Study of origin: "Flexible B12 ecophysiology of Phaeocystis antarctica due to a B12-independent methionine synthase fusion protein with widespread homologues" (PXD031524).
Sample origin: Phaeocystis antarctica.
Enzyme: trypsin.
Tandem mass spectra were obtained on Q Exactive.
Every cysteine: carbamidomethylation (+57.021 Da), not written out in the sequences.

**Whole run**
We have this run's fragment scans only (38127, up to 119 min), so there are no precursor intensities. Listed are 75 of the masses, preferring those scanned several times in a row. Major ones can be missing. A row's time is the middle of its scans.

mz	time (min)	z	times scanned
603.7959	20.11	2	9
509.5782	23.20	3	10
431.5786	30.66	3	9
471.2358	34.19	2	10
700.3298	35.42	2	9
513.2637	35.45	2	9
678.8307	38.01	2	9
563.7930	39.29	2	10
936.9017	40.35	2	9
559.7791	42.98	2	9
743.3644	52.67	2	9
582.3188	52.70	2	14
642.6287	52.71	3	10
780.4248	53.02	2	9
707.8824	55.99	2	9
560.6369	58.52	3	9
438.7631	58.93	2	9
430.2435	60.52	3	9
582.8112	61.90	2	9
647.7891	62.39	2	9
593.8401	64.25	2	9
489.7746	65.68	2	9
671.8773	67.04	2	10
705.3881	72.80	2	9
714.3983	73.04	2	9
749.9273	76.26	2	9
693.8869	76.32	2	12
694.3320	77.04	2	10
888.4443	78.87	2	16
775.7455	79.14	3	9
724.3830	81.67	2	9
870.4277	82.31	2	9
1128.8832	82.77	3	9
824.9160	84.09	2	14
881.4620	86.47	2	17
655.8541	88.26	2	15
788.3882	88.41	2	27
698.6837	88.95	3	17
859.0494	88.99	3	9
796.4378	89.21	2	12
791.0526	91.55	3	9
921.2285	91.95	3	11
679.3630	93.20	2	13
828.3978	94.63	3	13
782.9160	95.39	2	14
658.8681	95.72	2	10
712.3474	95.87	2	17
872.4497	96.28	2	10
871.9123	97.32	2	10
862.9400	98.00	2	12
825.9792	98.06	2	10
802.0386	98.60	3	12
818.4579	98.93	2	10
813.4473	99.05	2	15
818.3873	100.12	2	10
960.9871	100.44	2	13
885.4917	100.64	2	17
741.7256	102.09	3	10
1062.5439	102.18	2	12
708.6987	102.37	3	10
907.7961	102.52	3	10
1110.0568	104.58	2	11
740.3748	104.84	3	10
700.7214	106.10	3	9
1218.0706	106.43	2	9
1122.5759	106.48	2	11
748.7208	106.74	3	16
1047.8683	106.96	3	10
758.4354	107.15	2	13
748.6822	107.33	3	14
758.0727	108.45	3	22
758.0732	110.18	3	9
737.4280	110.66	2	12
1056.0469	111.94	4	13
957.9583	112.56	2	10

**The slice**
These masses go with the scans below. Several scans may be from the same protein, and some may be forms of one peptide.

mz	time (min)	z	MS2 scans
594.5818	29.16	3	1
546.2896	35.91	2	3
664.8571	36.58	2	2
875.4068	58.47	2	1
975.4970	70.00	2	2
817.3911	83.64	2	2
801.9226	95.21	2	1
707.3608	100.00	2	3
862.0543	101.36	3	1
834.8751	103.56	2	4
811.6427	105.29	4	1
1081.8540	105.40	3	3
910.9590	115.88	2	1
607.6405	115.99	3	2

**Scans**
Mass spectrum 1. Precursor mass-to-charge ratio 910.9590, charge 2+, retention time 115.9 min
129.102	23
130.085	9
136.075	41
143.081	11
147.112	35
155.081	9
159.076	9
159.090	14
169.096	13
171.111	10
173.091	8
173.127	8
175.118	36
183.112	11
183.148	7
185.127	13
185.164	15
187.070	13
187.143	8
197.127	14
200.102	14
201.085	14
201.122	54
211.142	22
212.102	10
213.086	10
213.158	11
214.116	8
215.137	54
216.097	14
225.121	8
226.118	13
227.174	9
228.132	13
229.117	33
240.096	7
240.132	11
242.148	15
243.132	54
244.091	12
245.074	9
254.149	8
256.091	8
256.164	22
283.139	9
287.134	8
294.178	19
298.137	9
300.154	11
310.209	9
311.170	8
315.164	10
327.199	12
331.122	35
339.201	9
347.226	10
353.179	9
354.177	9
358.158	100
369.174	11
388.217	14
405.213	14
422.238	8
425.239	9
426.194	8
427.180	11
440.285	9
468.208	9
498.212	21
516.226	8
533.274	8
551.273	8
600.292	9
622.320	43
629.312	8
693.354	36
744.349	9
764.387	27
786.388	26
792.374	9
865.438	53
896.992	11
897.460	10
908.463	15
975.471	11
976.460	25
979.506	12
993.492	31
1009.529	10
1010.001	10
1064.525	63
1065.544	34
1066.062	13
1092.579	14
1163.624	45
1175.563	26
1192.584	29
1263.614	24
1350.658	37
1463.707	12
Best candidate: IEDLSAQAQTAAAEQFK, 99%
Identified fragments: [(129.102, "y1-H2O"), (130.085, "y1-NH3"), (143.081, "internal-AA"), (147.112, "y1"), (155.081, "internal-TA-H2O"), (159.076, "internal-SA"), (173.091, "internal-TA"), (173.127, "internal-LS-CO"), (183.112, "internal-LS-H2O"), (200.102, "internal-AQ"), (201.085, "internal-AE"), (201.122, "internal-LS"), (214.116, "internal-AAA"), (215.137, "a2"), (225.121, "b2-H2O"), (229.117, "internal-DL"), (243.132, "b2"), (245.074, "internal-ED"), (287.134, "internal-SAQ"), (294.178, "y2"), (315.164, "internal-TAAA"), (358.158, "b3"), (405.213, "y3-NH3"), (422.238, "y3"), (533.274, "y4-H2O"), (551.273, "y4"), (622.320, "y5"), (629.312, "b6"), (693.354, "y6"), (764.387, "y7"), (865.438, "y8"), (975.471, "y9-H2O"), (976.460, "y9-NH3"), (993.492, "y9"), (1064.525, "y10"), (1175.563, "y11-NH3"), (1192.584, "y11"), (1263.614, "y12"), (1350.658, "y13")]

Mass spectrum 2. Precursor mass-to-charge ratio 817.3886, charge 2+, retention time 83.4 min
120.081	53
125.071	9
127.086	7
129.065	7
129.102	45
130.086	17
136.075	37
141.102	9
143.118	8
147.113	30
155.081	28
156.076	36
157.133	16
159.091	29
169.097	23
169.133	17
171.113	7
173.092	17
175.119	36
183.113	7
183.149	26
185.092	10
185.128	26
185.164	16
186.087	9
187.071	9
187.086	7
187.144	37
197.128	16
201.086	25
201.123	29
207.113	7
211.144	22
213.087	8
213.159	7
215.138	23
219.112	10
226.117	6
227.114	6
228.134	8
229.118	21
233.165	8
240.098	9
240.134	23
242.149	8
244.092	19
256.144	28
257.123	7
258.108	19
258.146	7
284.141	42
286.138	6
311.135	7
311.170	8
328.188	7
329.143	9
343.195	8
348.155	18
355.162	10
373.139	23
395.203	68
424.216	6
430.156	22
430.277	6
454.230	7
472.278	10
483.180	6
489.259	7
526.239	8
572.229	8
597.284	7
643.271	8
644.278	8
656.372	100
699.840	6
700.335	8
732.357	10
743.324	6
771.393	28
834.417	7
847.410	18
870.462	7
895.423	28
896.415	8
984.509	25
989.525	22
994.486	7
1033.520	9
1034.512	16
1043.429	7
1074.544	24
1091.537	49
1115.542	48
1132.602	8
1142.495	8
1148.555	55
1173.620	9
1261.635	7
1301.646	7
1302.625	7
Best candidate: AEGDLGPVYGWQWR, 99%
Identified fragments: [(136.075, "Y immonium"), (159.091, "W immonium"), (173.092, "a2"), (175.119, "y1"), (201.086, "b2"), (240.098, "b3-H2O"), (258.108, "b3"), (286.138, "internal-GDL"), (373.139, "b4"), (489.259, "y3"), (732.357, "y5"), (895.423, "y6"), (994.486, "y7"), (1091.537, "y8"), (1148.555, "y9"), (1261.635, "y10")]

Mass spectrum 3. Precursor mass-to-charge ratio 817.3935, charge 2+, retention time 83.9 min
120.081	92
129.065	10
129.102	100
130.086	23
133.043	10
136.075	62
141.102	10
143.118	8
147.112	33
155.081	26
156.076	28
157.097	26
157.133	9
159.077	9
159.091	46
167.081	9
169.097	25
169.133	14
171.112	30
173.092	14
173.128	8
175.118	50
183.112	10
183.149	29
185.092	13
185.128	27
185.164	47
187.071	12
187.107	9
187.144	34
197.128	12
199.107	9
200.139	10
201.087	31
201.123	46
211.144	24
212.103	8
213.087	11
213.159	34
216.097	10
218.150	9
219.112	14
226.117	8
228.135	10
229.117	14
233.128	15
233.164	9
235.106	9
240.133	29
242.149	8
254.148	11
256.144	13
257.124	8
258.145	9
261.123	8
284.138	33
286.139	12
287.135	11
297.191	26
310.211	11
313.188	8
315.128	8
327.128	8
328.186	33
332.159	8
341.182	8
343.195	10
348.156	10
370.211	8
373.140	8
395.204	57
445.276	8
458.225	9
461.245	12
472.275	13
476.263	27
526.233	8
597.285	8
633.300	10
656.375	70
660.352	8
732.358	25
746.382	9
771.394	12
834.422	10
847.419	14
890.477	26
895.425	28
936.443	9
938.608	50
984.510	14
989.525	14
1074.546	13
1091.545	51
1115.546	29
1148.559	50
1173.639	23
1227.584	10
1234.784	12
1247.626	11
The same precursor as scan 2 and at about the same time. The peaks in common include that scan's b2, b4, y1, y5, y6, y8 and y9.
Best candidate: AEGDLGPVYGWQWR, 99%
Identified fragments: [(136.075, "Y immonium"), (159.091, "W immonium"), (173.092, "a2"), (175.118, "y1"), (201.087, "b2"), (373.140, "b4"), (732.358, "y5"), (895.425, "y6"), (1091.545, "y8"), (1148.559, "y9")]

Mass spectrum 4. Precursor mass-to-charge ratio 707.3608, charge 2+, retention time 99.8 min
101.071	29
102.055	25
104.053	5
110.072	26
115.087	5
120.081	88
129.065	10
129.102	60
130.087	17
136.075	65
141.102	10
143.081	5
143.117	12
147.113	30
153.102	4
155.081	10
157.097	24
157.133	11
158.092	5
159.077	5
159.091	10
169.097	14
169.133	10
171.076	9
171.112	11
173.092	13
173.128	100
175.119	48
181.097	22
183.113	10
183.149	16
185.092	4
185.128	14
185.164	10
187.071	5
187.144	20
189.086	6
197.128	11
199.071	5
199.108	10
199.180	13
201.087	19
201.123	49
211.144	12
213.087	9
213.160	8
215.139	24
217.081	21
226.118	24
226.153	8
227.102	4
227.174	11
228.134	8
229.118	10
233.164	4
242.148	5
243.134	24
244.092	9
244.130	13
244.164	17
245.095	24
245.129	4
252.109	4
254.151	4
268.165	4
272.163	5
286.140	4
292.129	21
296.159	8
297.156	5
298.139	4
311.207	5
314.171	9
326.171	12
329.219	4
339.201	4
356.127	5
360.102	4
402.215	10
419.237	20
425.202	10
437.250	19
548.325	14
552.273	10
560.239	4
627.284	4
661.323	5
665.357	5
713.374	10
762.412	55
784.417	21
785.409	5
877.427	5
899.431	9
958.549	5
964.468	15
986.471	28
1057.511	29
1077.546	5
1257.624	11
Best candidate: unknown

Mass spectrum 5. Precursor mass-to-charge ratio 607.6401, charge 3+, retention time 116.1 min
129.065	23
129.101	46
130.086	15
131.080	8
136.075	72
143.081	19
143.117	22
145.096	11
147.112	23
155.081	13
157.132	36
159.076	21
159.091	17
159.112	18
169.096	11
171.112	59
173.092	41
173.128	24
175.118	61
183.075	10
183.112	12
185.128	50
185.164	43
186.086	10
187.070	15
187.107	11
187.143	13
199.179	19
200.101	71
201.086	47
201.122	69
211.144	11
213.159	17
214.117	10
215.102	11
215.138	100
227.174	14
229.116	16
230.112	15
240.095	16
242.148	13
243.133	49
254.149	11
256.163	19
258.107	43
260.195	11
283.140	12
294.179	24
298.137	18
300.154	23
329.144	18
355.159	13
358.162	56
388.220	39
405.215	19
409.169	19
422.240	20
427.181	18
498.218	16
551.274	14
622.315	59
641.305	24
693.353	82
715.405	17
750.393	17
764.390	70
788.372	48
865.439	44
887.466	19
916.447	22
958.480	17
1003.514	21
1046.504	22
Same neutral mass as scan 1, in a different charge state and at about the same time. Shared peaks include that scan's y1, y2, y3, y4, y5, y6, y7 and y8.
Best candidate: IEDLSAQAQTAAAEQFK, 99%
Identified fragments: [(129.101, "y1-H2O"), (130.086, "y1-NH3"), (147.112, "y1"), (214.117, "internal-AAA"), (215.138, "a2"), (243.133, "b2"), (294.179, "y2"), (329.144, "internal-AEQ"), (358.162, "b3"), (405.215, "y3-NH3"), (422.240, "y3"), (551.274, "y4"), (622.315, "y5"), (693.353, "y6"), (764.390, "y7"), (865.439, "y8")]

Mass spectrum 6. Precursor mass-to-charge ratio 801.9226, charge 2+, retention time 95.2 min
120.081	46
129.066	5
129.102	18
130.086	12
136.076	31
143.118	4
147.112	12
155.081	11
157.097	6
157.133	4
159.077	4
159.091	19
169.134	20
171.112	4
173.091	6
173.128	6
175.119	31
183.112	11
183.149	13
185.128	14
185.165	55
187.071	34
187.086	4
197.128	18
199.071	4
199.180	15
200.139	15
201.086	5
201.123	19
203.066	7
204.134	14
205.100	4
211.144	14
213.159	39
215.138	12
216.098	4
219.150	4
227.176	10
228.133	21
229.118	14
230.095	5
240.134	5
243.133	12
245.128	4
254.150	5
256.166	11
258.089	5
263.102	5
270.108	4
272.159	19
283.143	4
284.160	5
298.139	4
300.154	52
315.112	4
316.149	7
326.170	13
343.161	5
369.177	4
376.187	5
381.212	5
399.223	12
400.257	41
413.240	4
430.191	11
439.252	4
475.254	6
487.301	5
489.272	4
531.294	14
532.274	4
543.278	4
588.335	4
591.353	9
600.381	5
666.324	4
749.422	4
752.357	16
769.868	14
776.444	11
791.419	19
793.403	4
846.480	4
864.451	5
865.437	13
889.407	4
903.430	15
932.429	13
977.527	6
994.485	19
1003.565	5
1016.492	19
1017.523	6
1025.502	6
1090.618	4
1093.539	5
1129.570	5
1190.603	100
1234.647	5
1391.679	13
Best candidate: GEIIPVEISVFEDR, 99%
Identified fragments: [(120.081, "F immonium"), (159.077, "a2"), (175.119, "y1"), (187.071, "b2"), (272.159, "a3"), (300.154, "b3"), (326.170, "internal-PVE"), (376.187, "internal-VFE"), (413.240, "b4"), (439.252, "internal-IPVE"), (591.353, "b6-H2O"), (752.357, "y6"), (793.403, "parent-NH3^2"), (865.437, "y7"), (994.485, "y8"), (1190.603, "y10")]

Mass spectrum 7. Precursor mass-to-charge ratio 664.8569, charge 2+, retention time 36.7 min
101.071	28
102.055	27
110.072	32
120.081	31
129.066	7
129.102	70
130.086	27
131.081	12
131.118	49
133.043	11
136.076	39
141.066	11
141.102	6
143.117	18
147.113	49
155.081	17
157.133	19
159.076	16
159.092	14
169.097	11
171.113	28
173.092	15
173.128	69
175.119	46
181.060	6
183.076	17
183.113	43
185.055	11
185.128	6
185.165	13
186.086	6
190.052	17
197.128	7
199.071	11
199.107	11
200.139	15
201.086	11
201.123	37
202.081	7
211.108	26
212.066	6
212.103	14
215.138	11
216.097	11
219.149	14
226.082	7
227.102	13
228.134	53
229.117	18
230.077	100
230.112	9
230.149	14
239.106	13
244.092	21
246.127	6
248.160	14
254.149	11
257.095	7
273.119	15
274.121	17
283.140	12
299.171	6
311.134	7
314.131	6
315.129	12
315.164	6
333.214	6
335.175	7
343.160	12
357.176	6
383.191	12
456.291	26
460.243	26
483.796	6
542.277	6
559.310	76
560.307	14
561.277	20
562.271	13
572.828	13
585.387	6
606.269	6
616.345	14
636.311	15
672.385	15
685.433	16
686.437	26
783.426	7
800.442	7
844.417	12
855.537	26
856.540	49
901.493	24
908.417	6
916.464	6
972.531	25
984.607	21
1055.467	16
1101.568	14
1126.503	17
Best candidate: LNEATQLPESVK, 99%
Identified fragments: [(101.071, "Q immonium"), (102.055, "E immonium"), (129.102, "y1-H2O"), (130.086, "y1-NH3"), (147.113, "y1"), (200.139, "a2"), (211.108, "b2-NH3"), (228.134, "b2"), (333.214, "y3"), (357.176, "b3"), (542.277, "y5-NH3"), (559.310, "y5"), (672.385, "y6"), (783.426, "y7-NH3"), (800.442, "y7"), (901.493, "y8"), (972.531, "y9"), (1101.568, "y10")]

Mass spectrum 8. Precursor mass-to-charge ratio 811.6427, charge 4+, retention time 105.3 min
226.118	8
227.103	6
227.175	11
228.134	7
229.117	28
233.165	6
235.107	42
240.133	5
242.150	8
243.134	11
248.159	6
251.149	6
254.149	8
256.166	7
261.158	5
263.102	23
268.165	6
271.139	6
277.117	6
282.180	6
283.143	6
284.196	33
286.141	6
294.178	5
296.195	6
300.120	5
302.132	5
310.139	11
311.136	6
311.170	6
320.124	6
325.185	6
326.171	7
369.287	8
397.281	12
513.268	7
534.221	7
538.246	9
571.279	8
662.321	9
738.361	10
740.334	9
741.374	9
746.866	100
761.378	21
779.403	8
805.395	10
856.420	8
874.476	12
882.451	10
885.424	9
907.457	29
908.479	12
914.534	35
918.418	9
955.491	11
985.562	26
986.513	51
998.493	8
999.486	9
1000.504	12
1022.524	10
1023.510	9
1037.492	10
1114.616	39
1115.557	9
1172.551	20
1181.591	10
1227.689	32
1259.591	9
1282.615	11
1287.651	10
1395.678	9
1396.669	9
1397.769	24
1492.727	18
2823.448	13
Best candidate: GFDDVLAEAQALGYAETPPDLDVDGIDTAHK, 90%
Identified fragments: [(286.141, "y5^2"), (320.124, "b3"), (534.221, "b5"), (571.279, "y5"), (738.361, "y14-NH3^2"), (746.866, "y14^2"), (856.420, "y8"), (918.418, "b9"), (955.491, "y9"), (1395.678, "y13"), (1396.669, "y27-NH3^2"), (1492.727, "y14")]

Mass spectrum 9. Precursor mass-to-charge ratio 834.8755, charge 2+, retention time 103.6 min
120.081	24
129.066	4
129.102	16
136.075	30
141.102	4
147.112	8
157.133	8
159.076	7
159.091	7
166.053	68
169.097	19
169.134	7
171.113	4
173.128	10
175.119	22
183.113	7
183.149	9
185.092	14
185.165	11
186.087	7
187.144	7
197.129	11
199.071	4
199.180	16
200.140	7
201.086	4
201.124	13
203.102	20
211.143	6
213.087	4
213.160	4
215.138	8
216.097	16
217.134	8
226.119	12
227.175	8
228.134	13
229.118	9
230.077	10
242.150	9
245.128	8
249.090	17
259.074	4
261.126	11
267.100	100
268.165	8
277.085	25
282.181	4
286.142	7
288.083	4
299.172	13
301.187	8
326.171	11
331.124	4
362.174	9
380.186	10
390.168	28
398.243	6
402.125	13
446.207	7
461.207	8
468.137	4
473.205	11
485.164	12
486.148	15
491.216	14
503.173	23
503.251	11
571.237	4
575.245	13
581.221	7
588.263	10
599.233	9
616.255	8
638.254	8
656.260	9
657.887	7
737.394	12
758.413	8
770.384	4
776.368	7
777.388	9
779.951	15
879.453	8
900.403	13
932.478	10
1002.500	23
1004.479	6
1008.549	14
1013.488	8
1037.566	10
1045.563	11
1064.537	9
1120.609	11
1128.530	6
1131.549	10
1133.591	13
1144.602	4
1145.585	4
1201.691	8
Best candidate: TNDGDIVNAIM[Oxidation]ELTM[Oxidation], 99%
Identified fragments: [(166.053, "y1"), (199.071, "b2-NH3"), (203.102, "y2-CH4SO"), (216.097, "b2"), (249.090, "y2-H2O"), (267.100, "y2"), (286.142, "internal-GDI"), (288.083, "internal-DGD"), (299.172, "internal-NAI"), (331.124, "b3"), (362.174, "y3-H2O"), (380.186, "y3"), (390.168, "internal-IM[Oxidation]E"), (402.125, "internal-NDGD"), (446.207, "internal-NAIM[Oxidation]"), (461.207, "internal-AIM[Oxidation]E"), (485.164, "b5-H2O"), (486.148, "b5-NH3"), (491.216, "y4-H2O"), (503.173, "b5"), (503.251, "internal-IM[Oxidation]EL"), (588.263, "a6"), (599.233, "b6-NH3"), (616.255, "b6"), (638.254, "y5-H2O"), (656.260, "y5"), (900.403, "b9"), (1013.488, "b10")]

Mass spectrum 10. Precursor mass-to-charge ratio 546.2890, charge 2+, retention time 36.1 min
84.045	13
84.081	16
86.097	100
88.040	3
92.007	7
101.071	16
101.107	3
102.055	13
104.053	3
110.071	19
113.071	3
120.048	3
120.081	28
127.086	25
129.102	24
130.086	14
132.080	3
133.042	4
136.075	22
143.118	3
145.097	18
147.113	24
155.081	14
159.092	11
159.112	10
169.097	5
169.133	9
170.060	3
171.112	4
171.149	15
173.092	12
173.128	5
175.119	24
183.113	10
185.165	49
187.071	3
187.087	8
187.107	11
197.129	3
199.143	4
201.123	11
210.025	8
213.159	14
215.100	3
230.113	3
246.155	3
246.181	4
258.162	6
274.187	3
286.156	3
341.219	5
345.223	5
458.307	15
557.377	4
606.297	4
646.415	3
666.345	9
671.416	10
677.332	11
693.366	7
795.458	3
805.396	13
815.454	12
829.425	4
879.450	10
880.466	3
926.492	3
Best candidate: no peptide assigned

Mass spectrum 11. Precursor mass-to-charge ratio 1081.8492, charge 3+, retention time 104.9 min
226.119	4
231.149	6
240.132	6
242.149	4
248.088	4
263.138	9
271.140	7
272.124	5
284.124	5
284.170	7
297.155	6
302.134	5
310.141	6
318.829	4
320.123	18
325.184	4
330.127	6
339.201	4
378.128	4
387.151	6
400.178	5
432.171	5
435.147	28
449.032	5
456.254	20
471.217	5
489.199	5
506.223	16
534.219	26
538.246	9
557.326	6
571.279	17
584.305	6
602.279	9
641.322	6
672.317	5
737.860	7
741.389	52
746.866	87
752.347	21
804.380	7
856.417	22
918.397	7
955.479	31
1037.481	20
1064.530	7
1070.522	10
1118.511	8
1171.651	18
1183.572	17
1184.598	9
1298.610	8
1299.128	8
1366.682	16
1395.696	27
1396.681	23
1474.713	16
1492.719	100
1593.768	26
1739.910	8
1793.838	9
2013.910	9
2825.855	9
The same neutral mass as scan 8, in a different charge state and at about the same time. Shared peaks include scan 8's b3, b5, y5, y8, y9, y13, y14 and y14^2.
Best candidate: GFDDVLAEAQALGYAETPPDLDVDGIDTAHK, 99%
Identified fragments: [(242.149, "internal-ALG"), (271.140, "internal-AQA"), (272.124, "internal-AEA"), (284.124, "internal-AET-H2O"), (284.170, "y2"), (302.134, "internal-AET"), (310.141, "internal-PPD"), (320.123, "b3"), (330.127, "internal-DDV"), (378.128, "internal-FDD"), (387.151, "internal-DVDG"), (400.178, "internal-AEAQ"), (435.147, "b4"), (456.254, "y4"), (506.223, "a5"), (534.219, "b5"), (538.246, "internal-PPDLD"), (571.279, "y5"), (737.860, "y14-H2O^2"), (741.389, "y7"), (746.866, "y14^2"), (856.417, "y8"), (955.479, "y9"), (1070.522, "y10"), (1183.572, "y11"), (1298.610, "y12"), (1299.128, "y25^2"), (1395.696, "y13"), (1396.681, "y27-NH3^2"), (1474.713, "y14-H2O"), (1492.719, "y14"), (1593.768, "y15"), (1793.838, "y17"), (2013.910, "y19")]

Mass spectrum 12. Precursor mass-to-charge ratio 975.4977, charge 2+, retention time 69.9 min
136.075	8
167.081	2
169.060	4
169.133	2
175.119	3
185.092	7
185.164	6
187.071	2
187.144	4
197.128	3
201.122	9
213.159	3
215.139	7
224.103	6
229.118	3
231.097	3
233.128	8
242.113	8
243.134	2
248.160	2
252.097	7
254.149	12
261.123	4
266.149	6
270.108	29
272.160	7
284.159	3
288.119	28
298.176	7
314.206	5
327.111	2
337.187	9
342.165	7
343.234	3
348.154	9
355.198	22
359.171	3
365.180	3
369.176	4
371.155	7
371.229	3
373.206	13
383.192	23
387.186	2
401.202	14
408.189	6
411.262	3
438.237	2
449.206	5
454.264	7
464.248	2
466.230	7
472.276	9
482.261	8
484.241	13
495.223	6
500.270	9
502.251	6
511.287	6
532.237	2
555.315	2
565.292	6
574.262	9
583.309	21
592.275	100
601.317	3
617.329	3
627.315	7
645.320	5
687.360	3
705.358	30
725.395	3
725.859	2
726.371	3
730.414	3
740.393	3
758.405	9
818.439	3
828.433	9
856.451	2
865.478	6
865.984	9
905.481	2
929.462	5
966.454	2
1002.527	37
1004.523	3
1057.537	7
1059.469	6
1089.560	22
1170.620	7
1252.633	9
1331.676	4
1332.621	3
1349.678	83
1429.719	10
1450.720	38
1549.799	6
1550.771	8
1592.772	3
Best candidate: EGTLVTPYSPSILPSCTK, 99%
Identified fragments: [(136.075, "Y immonium"), (167.081, "internal-SP-H2O"), (169.060, "b2-H2O"), (185.092, "internal-SP"), (185.164, "internal-LV-CO"), (187.071, "b2"), (187.144, "internal-TL-CO"), (197.128, "internal-TL-H2O"), (201.122, "internal-VT"), (213.159, "internal-LV"), (215.139, "internal-TL"), (233.128, "internal-PY-CO"), (248.160, "y2"), (254.149, "internal-GTL-H2O"), (261.123, "internal-PY"), (270.108, "b3-H2O"), (272.160, "internal-GTL"), (288.119, "b3"), (298.176, "internal-VTP"), (314.206, "internal-TLV"), (348.154, "internal-PYS"), (371.229, "internal-GTLV"), (373.206, "a4"), (383.192, "b4-H2O"), (401.202, "b4"), (408.189, "y3"), (411.262, "internal-LVTP"), (472.276, "a5"), (482.261, "b5-H2O"), (495.223, "y4"), (500.270, "b5"), (532.237, "internal-PYSPS"), (574.262, "y5-H2O"), (583.309, "b6-H2O"), (592.275, "y5"), (601.317, "b6"), (645.320, "internal-PYSPSI"), (705.358, "y6"), (725.859, "y13^2"), (818.439, "y7"), (905.481, "y8"), (1002.527, "y9"), (1089.560, "y10"), (1252.633, "y11"), (1331.676, "y12-H2O"), (1349.678, "y12"), (1450.720, "y13"), (1549.799, "y14")]
Looks chimeric with: NPFYCVIQTPGSNNAIR/2 at m/z 975.98, with y1 175.119, b3 359.171, y8 828.433, y10 1057.537, y11 1170.620, y13 1429.719, y14 1592.772

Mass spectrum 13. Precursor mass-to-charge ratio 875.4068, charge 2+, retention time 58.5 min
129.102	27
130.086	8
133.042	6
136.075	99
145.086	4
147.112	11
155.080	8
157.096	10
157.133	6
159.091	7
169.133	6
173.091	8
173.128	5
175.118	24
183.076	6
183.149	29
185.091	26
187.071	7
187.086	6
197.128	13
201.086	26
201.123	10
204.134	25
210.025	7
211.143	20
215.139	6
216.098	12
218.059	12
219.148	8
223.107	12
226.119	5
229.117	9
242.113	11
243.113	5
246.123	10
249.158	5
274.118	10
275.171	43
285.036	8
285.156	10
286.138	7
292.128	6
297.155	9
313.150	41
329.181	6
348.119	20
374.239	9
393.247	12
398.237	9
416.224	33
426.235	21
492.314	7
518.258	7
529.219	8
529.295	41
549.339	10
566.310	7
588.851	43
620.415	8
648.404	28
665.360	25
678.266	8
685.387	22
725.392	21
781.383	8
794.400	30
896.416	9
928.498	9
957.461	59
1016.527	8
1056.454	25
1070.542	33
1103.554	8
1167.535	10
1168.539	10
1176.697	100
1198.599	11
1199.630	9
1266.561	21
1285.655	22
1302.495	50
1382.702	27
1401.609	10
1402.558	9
Best candidate: unidentified

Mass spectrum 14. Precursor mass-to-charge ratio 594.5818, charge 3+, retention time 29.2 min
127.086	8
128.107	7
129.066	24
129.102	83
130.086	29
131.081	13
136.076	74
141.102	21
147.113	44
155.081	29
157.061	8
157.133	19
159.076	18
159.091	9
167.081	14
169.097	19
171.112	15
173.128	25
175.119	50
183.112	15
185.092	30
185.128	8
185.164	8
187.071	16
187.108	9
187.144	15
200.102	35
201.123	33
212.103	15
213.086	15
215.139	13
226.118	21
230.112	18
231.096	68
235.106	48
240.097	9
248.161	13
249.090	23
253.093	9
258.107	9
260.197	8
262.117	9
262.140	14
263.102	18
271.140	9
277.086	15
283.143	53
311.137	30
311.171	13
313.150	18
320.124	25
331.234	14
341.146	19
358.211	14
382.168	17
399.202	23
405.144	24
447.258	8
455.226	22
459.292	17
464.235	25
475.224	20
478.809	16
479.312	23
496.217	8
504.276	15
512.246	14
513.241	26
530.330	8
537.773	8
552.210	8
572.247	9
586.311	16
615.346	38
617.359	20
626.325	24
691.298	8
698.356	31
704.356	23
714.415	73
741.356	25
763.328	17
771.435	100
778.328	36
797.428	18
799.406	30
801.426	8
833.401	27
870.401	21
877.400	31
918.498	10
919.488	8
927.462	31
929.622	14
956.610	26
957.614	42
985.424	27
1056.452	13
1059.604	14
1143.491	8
Best candidate: M[Oxidation]EQFSSADEDLNHDK, 99%
Identified fragments: [(129.102, "y1-H2O"), (130.086, "y1-NH3"), (147.113, "y1"), (200.102, "y3^2"), (213.086, "b2-CH4SO"), (249.090, "a2"), (262.140, "y2"), (277.086, "b2"), (341.146, "b3-CH4SO"), (382.168, "y3-NH3"), (399.202, "y3"), (405.144, "b3"), (496.217, "y4-NH3"), (513.241, "y4"), (552.210, "b4"), (572.247, "y10^2"), (626.325, "y5"), (741.356, "y6"), (870.401, "y7"), (985.424, "y8"), (1056.452, "y9"), (1143.491, "y10")]
Looks chimeric with: VTQTEGM[Oxidation]M[Oxidation]VGPSAGAAIK/3 at m/z 593.96, with b2 201.123, y2 260.197, y3 331.234, y5 459.292, y6 530.330, y7 617.359, y8 714.415, b7 763.328, y9 771.435

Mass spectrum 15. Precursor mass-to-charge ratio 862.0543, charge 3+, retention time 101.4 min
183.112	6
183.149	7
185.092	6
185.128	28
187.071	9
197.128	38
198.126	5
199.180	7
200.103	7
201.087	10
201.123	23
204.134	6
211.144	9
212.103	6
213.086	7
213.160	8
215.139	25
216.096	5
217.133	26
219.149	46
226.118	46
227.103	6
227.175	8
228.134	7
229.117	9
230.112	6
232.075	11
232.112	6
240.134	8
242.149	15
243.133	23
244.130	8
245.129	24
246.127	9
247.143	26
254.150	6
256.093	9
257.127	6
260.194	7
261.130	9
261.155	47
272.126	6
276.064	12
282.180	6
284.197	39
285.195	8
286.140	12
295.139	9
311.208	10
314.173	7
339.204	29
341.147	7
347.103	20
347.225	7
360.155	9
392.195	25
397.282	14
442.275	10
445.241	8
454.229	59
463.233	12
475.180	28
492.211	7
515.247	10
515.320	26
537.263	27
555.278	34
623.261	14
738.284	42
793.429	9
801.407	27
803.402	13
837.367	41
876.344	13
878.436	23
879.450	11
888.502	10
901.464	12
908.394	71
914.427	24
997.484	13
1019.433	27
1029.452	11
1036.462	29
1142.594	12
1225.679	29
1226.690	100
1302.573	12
Best candidate: FVPGAIDTPFDDCLQAVDCAMNK, 90%
Identified fragments: [(219.149, "a2"), (226.118, "internal-PGA"), (242.149, "internal-GAI"), (244.130, "y2-NH3"), (247.143, "b2"), (254.150, "internal-VPG"), (261.155, "y2"), (286.140, "internal-AVD"), (339.204, "internal-PGAI"), (347.103, "internal-DCA"), (360.155, "internal-PFD"), (392.195, "y3"), (454.229, "internal-PGAID"), (463.233, "y4"), (475.180, "internal-PFDD"), (555.278, "internal-PGAIDT"), (623.261, "y5"), (738.284, "y6"), (801.407, "b8"), (837.367, "y7"), (908.394, "y8"), (1019.433, "y9-NH3"), (1036.462, "y9")]

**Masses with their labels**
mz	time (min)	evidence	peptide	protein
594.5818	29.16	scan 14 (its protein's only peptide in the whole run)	M[Oxidation]EQFSSADEDLNHDK	YncI copper-binding domain-containing protein (A0A7S0I613) (rests on one peptide)
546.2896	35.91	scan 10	unassigned	-
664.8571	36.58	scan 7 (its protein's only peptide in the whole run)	LNEATQLPESVK	Cyclic nucleotide-binding domain-containing protein (A0A7S0ER39) (rests on one peptide)
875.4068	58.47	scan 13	unassigned	-
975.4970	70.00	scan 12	EGTLVTPYSPSILPSCTK	Branched-chain-amino-acid transaminase (A0A7S0H6X8)
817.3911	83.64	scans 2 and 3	AEGDLGPVYGWQWR	Bifunctional dihydrofolate reductase-thymidylate synthase (A0A7S0NCI7)
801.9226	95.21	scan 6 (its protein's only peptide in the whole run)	GEIIPVEISVFEDR	50S ribosomal protein L11, chloroplastic (A0A7S0EY00) (rests on one peptide)
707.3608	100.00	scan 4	unassigned	-
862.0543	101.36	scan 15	FVPGAIDTPFDDCLQAVDCAMNK	DUF305 domain-containing protein (A0A7S0DZK3)
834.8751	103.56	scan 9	TNDGDIVNAIM[Oxidation]ELTM[Oxidation]	NAC-A/B domain-containing protein (A0A7S0I6J4)
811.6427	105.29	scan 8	GFDDVLAEAQALGYAETPPDLDVDGIDTAHK	Homoserine dehydrogenase (A0A7S0I664)
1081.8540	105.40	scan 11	GFDDVLAEAQALGYAETPPDLDVDGIDTAHK	Homoserine dehydrogenase (A0A7S0I664)
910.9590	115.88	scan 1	IEDLSAQAQTAAAEQFK	NAC-A/B domain-containing protein (A0A7S0I6J4)
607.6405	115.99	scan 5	IEDLSAQAQTAAAEQFK	NAC-A/B domain-containing protein (A0A7S0I6J4)

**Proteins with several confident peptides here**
- Scans 1, 5 and 9: 2 peptides of NAC-A/B domain-containing protein (PANT1444_LOCUS22103, A0A7S0I6J4). These scans cover residues 103-119 and 176-190 of its 190 residues.